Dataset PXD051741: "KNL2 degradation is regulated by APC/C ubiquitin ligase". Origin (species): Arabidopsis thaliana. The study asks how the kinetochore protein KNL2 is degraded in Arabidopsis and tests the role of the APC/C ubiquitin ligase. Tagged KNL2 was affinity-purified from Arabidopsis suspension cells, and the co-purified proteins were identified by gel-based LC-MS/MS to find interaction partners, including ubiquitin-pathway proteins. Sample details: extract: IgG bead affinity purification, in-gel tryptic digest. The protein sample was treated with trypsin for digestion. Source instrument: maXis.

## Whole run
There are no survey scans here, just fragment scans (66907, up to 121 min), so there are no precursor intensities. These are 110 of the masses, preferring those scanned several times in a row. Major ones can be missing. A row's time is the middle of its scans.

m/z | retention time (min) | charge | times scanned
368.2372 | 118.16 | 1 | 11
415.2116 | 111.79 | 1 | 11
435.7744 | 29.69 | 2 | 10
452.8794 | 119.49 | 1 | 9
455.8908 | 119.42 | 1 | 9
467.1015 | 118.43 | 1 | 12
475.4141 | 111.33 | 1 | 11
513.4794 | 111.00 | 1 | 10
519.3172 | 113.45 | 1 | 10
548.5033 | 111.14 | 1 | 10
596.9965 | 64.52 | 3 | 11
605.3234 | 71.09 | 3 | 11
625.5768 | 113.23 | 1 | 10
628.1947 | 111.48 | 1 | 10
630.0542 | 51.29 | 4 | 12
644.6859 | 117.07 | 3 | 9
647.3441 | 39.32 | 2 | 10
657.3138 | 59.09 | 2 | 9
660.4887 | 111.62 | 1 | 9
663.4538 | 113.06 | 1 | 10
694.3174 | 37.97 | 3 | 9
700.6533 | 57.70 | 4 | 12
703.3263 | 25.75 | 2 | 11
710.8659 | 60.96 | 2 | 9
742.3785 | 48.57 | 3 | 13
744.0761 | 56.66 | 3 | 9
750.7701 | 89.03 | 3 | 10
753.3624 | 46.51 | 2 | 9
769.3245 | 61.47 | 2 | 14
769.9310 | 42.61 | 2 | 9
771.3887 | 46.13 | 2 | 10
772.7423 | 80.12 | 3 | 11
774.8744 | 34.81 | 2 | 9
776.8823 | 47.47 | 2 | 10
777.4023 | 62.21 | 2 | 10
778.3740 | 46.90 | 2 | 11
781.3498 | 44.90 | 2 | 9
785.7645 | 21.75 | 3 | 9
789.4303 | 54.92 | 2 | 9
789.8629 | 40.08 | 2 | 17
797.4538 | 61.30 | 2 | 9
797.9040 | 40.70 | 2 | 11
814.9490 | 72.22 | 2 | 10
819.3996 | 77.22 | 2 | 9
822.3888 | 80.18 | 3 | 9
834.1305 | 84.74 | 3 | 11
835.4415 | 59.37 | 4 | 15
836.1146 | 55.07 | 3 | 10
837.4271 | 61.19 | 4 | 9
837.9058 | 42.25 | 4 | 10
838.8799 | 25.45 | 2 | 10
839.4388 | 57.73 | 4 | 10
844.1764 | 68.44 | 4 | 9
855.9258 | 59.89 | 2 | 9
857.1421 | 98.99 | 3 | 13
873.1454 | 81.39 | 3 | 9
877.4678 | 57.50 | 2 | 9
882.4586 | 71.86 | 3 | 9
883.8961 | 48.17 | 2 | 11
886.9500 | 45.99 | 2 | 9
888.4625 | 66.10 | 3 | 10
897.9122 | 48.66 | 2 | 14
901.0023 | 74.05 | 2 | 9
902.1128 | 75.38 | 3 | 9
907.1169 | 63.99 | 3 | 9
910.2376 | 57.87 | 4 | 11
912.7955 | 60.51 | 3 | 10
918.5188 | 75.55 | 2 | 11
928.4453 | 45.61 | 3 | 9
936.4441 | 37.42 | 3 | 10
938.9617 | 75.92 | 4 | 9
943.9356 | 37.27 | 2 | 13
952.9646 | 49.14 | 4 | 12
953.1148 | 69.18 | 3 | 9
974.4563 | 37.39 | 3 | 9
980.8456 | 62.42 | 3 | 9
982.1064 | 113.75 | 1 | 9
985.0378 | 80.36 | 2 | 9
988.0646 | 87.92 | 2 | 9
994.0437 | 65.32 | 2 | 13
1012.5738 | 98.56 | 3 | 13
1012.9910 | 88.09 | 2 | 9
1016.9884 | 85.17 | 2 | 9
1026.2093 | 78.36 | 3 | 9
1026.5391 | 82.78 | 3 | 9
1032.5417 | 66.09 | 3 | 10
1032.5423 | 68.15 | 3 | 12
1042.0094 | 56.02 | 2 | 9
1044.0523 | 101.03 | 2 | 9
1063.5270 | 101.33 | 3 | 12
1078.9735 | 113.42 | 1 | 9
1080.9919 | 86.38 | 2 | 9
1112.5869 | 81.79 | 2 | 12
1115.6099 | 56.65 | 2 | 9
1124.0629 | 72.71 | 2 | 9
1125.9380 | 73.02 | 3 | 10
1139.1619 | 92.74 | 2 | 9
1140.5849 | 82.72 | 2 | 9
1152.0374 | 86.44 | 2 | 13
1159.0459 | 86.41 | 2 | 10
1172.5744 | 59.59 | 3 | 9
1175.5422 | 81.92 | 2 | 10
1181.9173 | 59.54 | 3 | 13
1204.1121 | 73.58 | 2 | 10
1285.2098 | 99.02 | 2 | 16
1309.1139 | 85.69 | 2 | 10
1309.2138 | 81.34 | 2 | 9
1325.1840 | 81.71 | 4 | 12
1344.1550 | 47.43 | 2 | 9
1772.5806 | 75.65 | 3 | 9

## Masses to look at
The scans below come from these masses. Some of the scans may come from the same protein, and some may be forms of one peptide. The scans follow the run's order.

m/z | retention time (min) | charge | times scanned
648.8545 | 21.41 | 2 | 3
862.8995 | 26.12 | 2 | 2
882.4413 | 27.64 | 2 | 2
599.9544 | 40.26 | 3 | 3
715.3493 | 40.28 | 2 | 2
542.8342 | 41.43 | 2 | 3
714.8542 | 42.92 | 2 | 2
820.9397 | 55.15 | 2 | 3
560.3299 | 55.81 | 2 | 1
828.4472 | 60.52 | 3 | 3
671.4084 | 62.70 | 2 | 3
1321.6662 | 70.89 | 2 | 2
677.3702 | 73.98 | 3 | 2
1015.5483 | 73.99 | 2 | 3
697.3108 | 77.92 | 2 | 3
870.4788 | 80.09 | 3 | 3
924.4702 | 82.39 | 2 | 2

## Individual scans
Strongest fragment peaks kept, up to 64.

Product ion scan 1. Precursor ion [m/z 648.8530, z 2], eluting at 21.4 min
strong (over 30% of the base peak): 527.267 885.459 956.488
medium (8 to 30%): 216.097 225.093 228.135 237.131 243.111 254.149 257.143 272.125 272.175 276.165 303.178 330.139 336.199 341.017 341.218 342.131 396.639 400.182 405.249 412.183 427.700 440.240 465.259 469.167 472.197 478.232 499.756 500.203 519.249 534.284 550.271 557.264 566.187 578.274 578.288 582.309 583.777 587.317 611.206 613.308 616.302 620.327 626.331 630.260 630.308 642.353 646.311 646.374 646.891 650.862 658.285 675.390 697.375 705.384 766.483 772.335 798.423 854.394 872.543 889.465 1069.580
Peptide: NLIASTAVSHQR, 0.99
Protein: 4-coumarate--CoA ligase-like 9 (4CLL9, Q84P23)
Labelled peaks: 228.135: b2 | 303.178: y2 | 341.218: b3 | 440.240: y3 | 527.267: y4 | 626.331: y5 | 697.375: y6 | 798.423: y7 | 885.459: y8 | 956.488: y9 | 1069.580: y10

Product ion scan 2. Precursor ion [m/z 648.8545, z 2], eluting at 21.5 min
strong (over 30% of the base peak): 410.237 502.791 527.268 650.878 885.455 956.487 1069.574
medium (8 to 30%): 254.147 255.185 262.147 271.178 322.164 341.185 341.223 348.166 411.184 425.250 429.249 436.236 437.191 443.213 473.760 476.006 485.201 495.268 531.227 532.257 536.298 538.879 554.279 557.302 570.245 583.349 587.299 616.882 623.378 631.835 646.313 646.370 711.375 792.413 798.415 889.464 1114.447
The same precursor as scan 1 and at about the same time. The peaks in common include scan 1's b3, y4, y7, y8, y9 and y10.
Peptide: NLIASTAVSHQR, 0.90
Protein: 4-coumarate--CoA ligase-like 9 (4CLL9, Q84P23)
Labelled peaks: 341.223: b3 | 527.268: y4 | 798.415: y7 | 885.455: y8 | 956.487: y9 | 1069.574: y10

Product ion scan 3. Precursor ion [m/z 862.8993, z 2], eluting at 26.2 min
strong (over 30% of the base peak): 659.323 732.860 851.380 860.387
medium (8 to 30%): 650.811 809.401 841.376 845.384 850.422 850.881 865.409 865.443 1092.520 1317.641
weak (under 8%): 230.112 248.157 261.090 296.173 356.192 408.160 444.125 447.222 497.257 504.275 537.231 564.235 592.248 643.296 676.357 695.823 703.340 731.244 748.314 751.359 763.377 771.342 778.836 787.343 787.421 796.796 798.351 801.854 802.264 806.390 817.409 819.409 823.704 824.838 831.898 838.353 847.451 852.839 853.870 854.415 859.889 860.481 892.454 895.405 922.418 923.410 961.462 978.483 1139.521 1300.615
Peptide: MEFPQNQSSTAQQTK, 0.99
Protein: Midasin (MDN1, A0A1P8AUY4)
Labelled peaks: 230.112: int. QT | 248.157: y2 | 261.090: b2 | 408.160: b3 | 504.275: y4 | 650.811: y12-17^2 | 659.323: y12^2 | 676.357: y6 | 732.860: y13^2 | 850.422: y8 | 961.462: y9-17 | 978.483: y9 | 1092.520: y10 | 1300.615: y12-17 | 1317.641: y12

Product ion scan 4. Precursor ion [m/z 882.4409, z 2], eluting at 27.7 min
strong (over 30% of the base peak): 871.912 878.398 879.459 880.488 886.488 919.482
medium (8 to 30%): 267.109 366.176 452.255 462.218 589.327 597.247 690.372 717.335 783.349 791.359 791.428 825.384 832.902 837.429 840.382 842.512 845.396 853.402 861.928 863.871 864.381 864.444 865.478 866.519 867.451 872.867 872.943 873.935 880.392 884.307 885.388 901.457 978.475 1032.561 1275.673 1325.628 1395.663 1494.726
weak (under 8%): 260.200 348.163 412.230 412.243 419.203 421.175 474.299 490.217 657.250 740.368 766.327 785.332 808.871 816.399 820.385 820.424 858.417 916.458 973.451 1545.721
Peptide: VSDSTNQLQTTSQNLK, 0.99
Protein: hypothetical protein (AT9943_LOCUS17149, A0A7G2F241)
Labelled peaks: 260.200: y2 | 462.218: a5 | 490.217: b5 | 589.327: y5 | 690.372: y6 | 791.428: y7 | 832.902: y15^2 | 845.396: b8 | 873.935: p-17^2 | 901.457: y8-18 | 919.482: y8 | 973.451: b9 | 1032.561: y9

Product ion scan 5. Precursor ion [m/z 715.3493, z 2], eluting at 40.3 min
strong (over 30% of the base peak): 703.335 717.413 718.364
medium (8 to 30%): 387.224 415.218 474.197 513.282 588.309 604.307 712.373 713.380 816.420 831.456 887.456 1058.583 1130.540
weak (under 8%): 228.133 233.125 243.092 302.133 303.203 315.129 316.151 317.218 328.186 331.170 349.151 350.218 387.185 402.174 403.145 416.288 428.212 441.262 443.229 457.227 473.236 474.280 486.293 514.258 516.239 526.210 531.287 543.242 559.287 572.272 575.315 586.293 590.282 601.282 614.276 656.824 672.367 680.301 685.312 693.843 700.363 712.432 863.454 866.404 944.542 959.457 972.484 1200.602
Peptide: DALNEALN(+0.98)GEVQR, 0.99
Protein: bZIP transcription factor 29 (BZIP29, Q8H1F0)
Labelled peaks: 315.129: int. NEA | 428.212: int. ALNE | 513.282: y4-18 | 514.258: y4-17 | 526.210: b5-17 | 531.287: y4 | 543.242: b5 | 588.309: y5 | 614.276: b6 | 703.335: y6 | 816.420: y7 | 887.456: y8 | 1130.540: y10

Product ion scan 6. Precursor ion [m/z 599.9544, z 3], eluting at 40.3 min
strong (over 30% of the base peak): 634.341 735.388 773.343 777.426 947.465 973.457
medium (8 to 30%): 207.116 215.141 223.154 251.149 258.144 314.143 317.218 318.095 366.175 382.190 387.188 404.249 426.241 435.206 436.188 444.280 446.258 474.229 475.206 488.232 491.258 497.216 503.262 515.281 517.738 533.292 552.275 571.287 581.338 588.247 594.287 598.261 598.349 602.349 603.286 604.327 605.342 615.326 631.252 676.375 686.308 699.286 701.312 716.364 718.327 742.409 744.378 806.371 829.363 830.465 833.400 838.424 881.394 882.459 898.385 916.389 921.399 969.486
Peptide: MLHDFGQSFTTESGIK, 0.99
Protein: Midasin (MDN1, A0A1P8AUY4)
Labelled peaks: 258.144: y5-18^2 | 317.218: y3 | 366.175: int. LHD | 382.190: b3 | 387.188: int. ESGI | 404.249: y4 | 497.216: b4 | 515.281: y5-18 | 533.292: y5 | 634.341: y6 | 701.312: b6 | 735.388: y7 | 829.363: b7 | 882.459: y8 | 898.385: b8-18 | 916.389: b8 | 969.486: y9

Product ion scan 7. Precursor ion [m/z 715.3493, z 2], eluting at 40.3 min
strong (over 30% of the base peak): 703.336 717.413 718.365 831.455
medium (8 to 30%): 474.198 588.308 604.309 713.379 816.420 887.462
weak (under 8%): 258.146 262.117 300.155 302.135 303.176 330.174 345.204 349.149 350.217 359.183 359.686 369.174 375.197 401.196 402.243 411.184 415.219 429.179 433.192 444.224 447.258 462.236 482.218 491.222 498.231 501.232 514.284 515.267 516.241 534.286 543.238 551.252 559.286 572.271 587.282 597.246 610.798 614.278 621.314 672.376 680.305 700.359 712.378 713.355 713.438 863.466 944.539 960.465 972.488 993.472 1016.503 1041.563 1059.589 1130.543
Same precursor as scan 5 and at about the same time. The peaks in common include scan 5's b5, b6, y5, y6, y7, y8 and y10.
Peptide: DALNEALN(+0.98)GEVQR, 0.99
Protein: bZIP transcription factor 29 (BZIP29, Q8H1F0)
Labelled peaks: 300.155: b3 | 303.176: y2 | 402.243: y3 | 444.224: y8^2 | 543.238: b5 | 588.308: y5 | 597.246: b6-17 | 614.278: b6 | 703.336: y6 | 816.420: y7 | 887.462: y8 | 1016.503: y9 | 1130.543: y10

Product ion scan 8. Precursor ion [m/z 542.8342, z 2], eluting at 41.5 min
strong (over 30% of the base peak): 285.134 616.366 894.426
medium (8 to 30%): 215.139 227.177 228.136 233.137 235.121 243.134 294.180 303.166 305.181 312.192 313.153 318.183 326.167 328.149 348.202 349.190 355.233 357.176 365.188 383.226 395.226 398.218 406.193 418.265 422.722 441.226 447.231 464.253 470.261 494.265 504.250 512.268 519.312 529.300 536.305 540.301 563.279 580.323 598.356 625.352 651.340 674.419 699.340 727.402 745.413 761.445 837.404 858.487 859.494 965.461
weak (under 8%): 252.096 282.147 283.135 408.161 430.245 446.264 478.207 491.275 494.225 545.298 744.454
Peptide: LILEPTLASK, 0.99
Protein: Midasin (MDN1, A0A1P8AUY4)
Labelled peaks: 227.177: b2 | 294.180: int. PTL-18 | 305.181: y3 | 312.192: int. PTL | 328.149: int. EPT | 383.226: int. PTLA | 418.265: y4 | 470.261: int. PTLAS | 519.312: y5 | 598.356: y6-18 | 616.366: y6 | 727.402: y7-18 | 745.413: y7 | 858.487: y8

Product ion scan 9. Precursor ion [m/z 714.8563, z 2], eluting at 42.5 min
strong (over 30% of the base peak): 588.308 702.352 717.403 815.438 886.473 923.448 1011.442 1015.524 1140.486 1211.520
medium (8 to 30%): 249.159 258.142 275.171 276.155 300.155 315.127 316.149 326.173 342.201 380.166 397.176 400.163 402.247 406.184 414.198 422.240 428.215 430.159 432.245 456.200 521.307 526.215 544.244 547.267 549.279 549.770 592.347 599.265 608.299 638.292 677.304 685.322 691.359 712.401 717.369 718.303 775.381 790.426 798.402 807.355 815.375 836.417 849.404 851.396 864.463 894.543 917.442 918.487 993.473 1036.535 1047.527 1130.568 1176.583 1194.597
Compared with scan 5, the neutral mass is about 0.99 Da lighter. Recurring here: that scan's y5. Shifted by that mass: that scan's y6 to 702.352, y7 to 815.438, y8 to 886.473.
Peptide: DALNEALNGEVQR, 0.99
Protein: bZIP transcription factor 29 (BZIP29, Q8H1F0)
Labelled peaks: 300.155: b3 | 402.247: y3 | 414.198: b4 | 428.215: int. ALNE | 526.215: b5-17 | 588.308: y5 | 685.322: y6-17 | 702.352: y6 | 798.402: y7-17 | 815.438: y7 | 886.473: y8 | 1015.524: y9
Probable co-eluting peptide: YISSAGENEGTLSDEAVFQK, charge 3, m/z 715.67; its peaks: 275.171: y2 | 422.240: y3 | 521.307: y4 | 592.347: y5 | 836.417: y7 | 923.448: y8 | 1036.535: y9 | 1194.597: y11

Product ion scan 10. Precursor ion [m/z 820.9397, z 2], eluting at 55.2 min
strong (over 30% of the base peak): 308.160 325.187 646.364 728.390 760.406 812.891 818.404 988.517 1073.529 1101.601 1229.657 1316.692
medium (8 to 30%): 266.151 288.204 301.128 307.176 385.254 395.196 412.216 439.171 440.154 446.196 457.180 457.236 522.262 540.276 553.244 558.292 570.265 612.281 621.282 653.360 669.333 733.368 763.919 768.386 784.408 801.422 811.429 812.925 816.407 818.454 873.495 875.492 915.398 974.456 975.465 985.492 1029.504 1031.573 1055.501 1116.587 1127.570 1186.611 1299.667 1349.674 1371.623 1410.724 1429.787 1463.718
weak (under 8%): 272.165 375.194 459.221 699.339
Peptide: NPISQLDLNPNFIR, 0.99
Protein: bZIP transcription factor 29 (BZIP29, Q8H1F0)
Labelled peaks: 288.204: y2 | 307.176: b3-18 | 308.160: b3-17 | 325.187: b3 | 395.196: b4-17 | 412.216: b4 | 522.262: b5-18 | 540.276: b5 | 646.364: y5 | 653.360: b6 | 760.406: y6 | 763.919: y13^2 | 768.386: b7 | 873.495: y7 | 988.517: y8 | 1101.601: y9 | 1229.657: y10 | 1299.667: y11-17 | 1316.692: y11 | 1429.787: y12

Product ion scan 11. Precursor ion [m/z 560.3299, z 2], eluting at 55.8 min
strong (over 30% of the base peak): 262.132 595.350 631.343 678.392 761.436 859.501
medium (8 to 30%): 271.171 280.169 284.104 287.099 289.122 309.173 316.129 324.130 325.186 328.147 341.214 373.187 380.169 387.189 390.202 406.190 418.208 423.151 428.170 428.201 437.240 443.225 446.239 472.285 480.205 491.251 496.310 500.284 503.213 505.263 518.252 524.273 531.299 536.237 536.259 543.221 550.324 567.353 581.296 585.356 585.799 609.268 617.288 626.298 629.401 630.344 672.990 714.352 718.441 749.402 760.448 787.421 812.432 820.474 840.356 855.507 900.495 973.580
Peptide: FLVIRPEVF, 0.45; something unlisted, 0.55
Protein: Midasin (MDN1, A0A1P8AUY4), if the peptide is right
Labelled peaks: 491.251: y4 | 629.401: b5 | 760.448: y6 | 855.507: b7 | 859.501: y7

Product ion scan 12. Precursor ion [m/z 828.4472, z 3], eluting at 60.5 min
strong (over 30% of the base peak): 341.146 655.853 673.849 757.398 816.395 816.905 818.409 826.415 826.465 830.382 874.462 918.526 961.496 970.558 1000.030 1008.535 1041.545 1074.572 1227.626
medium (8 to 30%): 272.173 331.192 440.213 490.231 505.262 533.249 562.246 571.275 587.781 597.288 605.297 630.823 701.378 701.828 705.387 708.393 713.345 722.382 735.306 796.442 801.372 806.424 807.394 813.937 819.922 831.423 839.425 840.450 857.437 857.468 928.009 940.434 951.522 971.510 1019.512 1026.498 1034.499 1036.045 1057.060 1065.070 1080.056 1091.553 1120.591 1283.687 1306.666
Peptide: KVDVQSSILPQDVLSSIDNIQGK, 0.90
Protein: Transmembrane protein (C24_LOCUS7590, A0A5S9WY04)
Labelled peaks: 341.146: int. PQD | 440.213: int. PQDV | 655.853: b12^2 | 705.387: b13^2 | 757.398: y14^2 | 796.442: b15-18^2 | 813.937: y15^2 | 840.450: b8-17 | 857.437: y8-17 | 857.468: b8 | 874.462: y8 | 961.496: y9 | 970.558: b9 | 1074.572: y10

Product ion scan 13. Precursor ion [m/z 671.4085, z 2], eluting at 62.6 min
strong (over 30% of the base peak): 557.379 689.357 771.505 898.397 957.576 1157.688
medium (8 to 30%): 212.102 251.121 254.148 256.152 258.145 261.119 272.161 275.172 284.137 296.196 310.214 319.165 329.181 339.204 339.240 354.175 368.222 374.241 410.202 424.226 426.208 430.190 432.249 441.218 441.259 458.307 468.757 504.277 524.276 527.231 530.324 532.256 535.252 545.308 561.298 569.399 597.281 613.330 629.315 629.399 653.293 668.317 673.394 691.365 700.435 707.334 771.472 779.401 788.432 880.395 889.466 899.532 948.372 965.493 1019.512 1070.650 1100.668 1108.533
Peptide: AISLGETLVLLGR, 0.99
Protein: 4-coumarate--CoA ligase-like 9 (4CLL9, Q84P23)
Labelled peaks: 254.148: b3-18 | 272.161: b3 | 458.307: y4 | 557.379: y5 | 771.505: y7 | 957.576: y9 | 1070.650: y10 | 1157.688: y11
Probable co-eluting peptide: ASVANVAPWVMTVGAGTLDR, charge 3, m/z 672.35; its peaks: 258.145: b3 | 329.181: b4 | 504.277: y4 | 561.298: y5 | 613.330: b7 | 689.357: y7

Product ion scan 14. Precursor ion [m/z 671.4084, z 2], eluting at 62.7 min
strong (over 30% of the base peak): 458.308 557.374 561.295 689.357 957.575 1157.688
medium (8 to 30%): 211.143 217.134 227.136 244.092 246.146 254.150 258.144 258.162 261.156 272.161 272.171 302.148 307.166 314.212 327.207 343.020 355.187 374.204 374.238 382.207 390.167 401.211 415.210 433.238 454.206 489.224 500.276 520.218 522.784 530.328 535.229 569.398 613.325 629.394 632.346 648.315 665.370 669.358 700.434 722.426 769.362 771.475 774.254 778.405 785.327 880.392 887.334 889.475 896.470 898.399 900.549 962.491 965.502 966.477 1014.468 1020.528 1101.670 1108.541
The same precursor as scan 13 and at about the same time. The peaks in common include that scan's b3, y4, y5, y9 and y11.
Peptide: AISLGETLVLLGR, 0.99
Protein: 4-coumarate--CoA ligase-like 9 (4CLL9, Q84P23)
Labelled peaks: 254.150: b3-18 | 272.161: b3 | 458.308: y4 | 557.374: y5 | 900.549: y8 | 957.575: y9 | 1157.688: y11
Probable co-eluting peptide: ASVANVAPWVMTVGAGTLDR, charge 3, m/z 672.35; its peaks: 258.144: b3 | 561.295: y5 | 689.357: y7 | 889.475: y9

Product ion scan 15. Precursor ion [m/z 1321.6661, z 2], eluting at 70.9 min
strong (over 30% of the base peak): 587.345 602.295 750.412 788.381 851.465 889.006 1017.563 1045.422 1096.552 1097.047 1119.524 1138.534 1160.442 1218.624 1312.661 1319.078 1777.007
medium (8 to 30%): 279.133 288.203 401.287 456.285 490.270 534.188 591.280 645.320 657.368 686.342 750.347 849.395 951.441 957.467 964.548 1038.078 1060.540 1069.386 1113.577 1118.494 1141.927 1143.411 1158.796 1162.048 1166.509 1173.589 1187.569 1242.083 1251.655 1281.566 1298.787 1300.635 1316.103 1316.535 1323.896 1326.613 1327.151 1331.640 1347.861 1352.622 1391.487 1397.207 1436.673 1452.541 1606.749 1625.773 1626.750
Peptide: NIEALTYLVNSSSGDNLTYGELLR, 0.90
Protein: 4-coumarate--CoA ligase-like 9 (4CLL9, Q84P23)
Labelled peaks: 288.203: y2 | 401.287: y3 | 587.345: y5 | 750.412: y6 | 788.381: b7-17 | 851.465: y7 | 964.548: y8 | 1017.563: b9 | 1113.577: b10-18 | 1218.624: b11 | 1312.661: p-18^2 | 1625.773: y15

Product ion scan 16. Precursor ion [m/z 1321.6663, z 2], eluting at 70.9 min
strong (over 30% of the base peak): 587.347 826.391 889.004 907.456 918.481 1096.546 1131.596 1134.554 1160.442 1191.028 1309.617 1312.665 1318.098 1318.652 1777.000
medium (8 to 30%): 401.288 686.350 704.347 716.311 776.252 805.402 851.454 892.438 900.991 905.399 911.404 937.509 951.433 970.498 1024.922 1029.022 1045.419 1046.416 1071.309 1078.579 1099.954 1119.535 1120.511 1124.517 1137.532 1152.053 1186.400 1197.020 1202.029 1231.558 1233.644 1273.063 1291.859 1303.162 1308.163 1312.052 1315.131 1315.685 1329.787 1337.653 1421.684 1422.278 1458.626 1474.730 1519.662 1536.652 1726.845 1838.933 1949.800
The same precursor as scan 15 and at about the same time. Shared peaks include scan 15's y3, y5 and y7.
Peptide: NIEALTYLVNSSSGDNLTYGELLR, 0.90
Protein: 4-coumarate--CoA ligase-like 9 (4CLL9, Q84P23)
Labelled peaks: 401.288: y3 | 587.347: y5 | 805.402: b7 | 851.454: y7 | 918.481: b8 | 1078.579: y9 | 1131.596: b10 | 1312.665: p-18^2 | 1337.653: y12

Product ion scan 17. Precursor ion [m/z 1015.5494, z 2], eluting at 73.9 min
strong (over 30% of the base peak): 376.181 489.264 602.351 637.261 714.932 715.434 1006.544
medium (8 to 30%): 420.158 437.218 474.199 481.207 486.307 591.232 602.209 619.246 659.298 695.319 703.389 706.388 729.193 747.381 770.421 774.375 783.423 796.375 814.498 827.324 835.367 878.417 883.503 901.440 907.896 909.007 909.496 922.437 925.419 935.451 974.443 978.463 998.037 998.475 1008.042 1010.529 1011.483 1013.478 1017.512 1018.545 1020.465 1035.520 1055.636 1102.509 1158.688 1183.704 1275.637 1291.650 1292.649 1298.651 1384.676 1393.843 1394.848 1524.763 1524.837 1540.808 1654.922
Peptide: QSYGSNPLQQLVLIIGDGK, 0.90
Protein: Midasin (MDN1, A0A1P8AUY4)
Labelled peaks: 376.181: y4 | 489.264: y5 | 602.351: y6 | 619.246: b6-18 | 637.261: b6 | 715.434: y7 | 814.498: y8 | 1006.544: p-18^2 | 1055.636: y10 | 1183.704: y11 | 1298.651: b12-17 | 1393.843: y13 | 1394.848: y13 iso1 | 1654.922: b15

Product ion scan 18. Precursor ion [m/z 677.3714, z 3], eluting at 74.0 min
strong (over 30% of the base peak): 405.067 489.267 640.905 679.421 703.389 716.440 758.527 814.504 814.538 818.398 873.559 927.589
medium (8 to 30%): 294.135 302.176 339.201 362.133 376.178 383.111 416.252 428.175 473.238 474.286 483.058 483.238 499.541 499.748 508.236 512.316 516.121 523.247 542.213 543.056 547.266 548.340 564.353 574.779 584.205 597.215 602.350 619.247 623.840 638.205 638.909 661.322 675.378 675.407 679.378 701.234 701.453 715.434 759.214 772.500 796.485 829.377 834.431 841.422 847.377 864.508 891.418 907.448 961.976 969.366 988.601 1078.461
Same neutral mass as scan 17, at another charge and at about the same time. Recurring here: scan 17's y5, y6, y7 and y8.
Peptide: QSYGSNPLQQLVLIIGDGK, 0.90
Protein: Midasin (MDN1, A0A1P8AUY4)
Labelled peaks: 362.133: b3-17 | 489.267: y5 | 602.350: y6 | 619.247: b6-18 | 715.434: y7 | 796.485: y8-18 | 814.504: y8 | 829.377: b8-18 | 927.589: y9

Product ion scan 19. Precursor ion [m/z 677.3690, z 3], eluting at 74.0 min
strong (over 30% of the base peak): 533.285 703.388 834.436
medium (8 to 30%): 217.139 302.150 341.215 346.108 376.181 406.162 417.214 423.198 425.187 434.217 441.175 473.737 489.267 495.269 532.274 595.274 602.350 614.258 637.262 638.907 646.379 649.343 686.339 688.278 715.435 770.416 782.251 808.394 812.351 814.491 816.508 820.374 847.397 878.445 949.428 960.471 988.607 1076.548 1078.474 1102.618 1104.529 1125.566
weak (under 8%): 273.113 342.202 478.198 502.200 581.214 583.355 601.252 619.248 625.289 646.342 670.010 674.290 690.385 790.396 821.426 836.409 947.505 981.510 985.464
The same neutral mass as scan 17, at another charge and at about the same time. Recurring here: that scan's b6, y4, y5, y6, y7 and y8.
Peptide: QSYGSNPLQQLVLIIGDGK, 0.90
Protein: Midasin (MDN1, A0A1P8AUY4)
Labelled peaks: 376.181: y4 | 489.267: y5 | 583.355: y11-18^2 | 602.350: y6 | 619.248: b6-18 | 637.262: b6 | 715.435: y7 | 814.491: y8 | 847.397: b8

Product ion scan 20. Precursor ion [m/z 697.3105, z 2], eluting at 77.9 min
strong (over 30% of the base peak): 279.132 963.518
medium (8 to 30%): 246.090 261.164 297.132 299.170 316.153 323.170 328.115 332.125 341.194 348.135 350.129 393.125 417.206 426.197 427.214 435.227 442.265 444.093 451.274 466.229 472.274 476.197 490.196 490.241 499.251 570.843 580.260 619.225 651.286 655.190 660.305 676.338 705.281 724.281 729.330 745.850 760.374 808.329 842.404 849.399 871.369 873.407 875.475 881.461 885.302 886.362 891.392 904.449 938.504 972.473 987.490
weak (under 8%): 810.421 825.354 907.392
Peptide: MNYLDSFPFPY, 0.65; something unlisted, 0.35
Protein: Midasin (MDN1, A0A1P8AUY4), if the peptide is right
Labelled peaks: 246.090: b2 | 279.132: y2 | 426.197: y3 | 871.369: b7

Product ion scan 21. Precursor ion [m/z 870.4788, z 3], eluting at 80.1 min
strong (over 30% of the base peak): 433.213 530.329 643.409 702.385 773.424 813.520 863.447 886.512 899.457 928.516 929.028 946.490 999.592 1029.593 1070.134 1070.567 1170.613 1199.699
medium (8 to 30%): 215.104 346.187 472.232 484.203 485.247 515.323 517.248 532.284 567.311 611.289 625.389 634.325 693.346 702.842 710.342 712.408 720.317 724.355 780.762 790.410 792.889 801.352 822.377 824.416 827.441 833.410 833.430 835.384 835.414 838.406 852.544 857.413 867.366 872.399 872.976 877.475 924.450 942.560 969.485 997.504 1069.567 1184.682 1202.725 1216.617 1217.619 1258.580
Peptide: LGVPVGDDPGKDFLGISEGLLQAIAK, 0.90
Protein: hypothetical protein (AT9943_LOCUS17149, A0A7G2F241)
Labelled peaks: 530.329: y5 | 643.409: y6 | 813.520: y8 | 929.028: y18^2 | 942.560: y9 | 1029.593: y10 | 1199.699: y12

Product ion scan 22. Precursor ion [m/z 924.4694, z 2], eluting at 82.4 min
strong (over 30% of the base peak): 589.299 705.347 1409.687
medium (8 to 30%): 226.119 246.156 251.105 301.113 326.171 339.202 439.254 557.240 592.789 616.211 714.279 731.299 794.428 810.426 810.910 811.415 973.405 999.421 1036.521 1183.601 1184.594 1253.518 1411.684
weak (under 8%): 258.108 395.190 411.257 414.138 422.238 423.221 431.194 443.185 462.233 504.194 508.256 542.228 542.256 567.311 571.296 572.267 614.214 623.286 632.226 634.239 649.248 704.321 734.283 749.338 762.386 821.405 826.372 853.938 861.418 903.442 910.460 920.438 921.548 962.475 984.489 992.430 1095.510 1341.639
Peptide: DLPIPEFGSFLAWEAR, 0.90
Protein: HTH TFE/IIEalpha-type domain-containing protein (AXX17_At1g02520, A0A178W3V3)
Labelled peaks: 246.156: y2 | 326.171: b3 | 431.194: int. PEFG | 439.254: b4 | 705.347: y12^2 | 962.475: y8-17 | 1036.521: y9 | 1183.601: y10 | 1409.687: y12

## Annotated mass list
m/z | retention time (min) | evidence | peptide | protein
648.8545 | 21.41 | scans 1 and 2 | NLIASTAVSHQR | 4CLL9
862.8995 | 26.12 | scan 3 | MEFPQNQSSTAQQTK | MDN1
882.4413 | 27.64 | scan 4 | VSDSTNQLQTTSQNLK | hypothetical protein (A0A7G2F241)
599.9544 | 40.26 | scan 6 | MLHDFGQSFTTESGIK | MDN1
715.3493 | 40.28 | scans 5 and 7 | DALNEALN(+0.98)GEVQR | BZIP29
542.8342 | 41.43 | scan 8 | LILEPTLASK | MDN1
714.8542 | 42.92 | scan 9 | DALNEALNGEVQR | BZIP29
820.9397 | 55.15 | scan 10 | NPISQLDLNPNFIR | BZIP29
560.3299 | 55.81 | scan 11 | FLVIRPEVF (only a guess) | MDN1, if the peptide is right
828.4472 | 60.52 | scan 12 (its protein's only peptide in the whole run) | KVDVQSSILPQDVLSSIDNIQGK | Transmembrane protein (A0A5S9WY04) (rests on one peptide)
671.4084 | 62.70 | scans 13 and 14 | AISLGETLVLLGR | 4CLL9
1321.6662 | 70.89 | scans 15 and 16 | NIEALTYLVNSSSGDNLTYGELLR | 4CLL9
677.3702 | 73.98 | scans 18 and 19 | QSYGSNPLQQLVLIIGDGK | MDN1
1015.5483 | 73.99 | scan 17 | QSYGSNPLQQLVLIIGDGK | MDN1
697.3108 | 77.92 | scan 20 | MNYLDSFPFPY (uncertain) | MDN1, if the peptide is right
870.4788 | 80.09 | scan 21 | LGVPVGDDPGKDFLGISEGLLQAIAK | hypothetical protein (A0A7G2F241)
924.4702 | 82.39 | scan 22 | DLPIPEFGSFLAWEAR | HTH TFE/IIEalpha-type domain-containing protein (A0A178W3V3)

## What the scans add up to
- Scans 1, 2, 13, 14, 15 and 16: 3 peptides of 4-coumarate--CoA ligase-like 9 (4CLL9, Q84P23). These scans cover residues 62-85, 228-239 and 269-281 of its 562 residues.
- Scans 3, 6, 8, 17, 18 and 19: 4 peptides of Midasin (MDN1, A0A1P8AUY4). These scans cover residues 4913-4927, 5135-5144, 5238-5253 and 5291-5309 of its 5400 residues. Scans 11 and 20 may belong here too.
- Scans 4 and 21: 2 peptides of hypothetical protein (AT9943_LOCUS17149, A0A7G2F241). These scans cover residues 398-423 and 691-706 of its 1039 residues.
- Scans 5, 7, 9 and 10: 2 peptides of bZIP transcription factor 29 (BZIP29, Q8H1F0). These scans cover residues 29-42 and 472-484 of its 547 residues.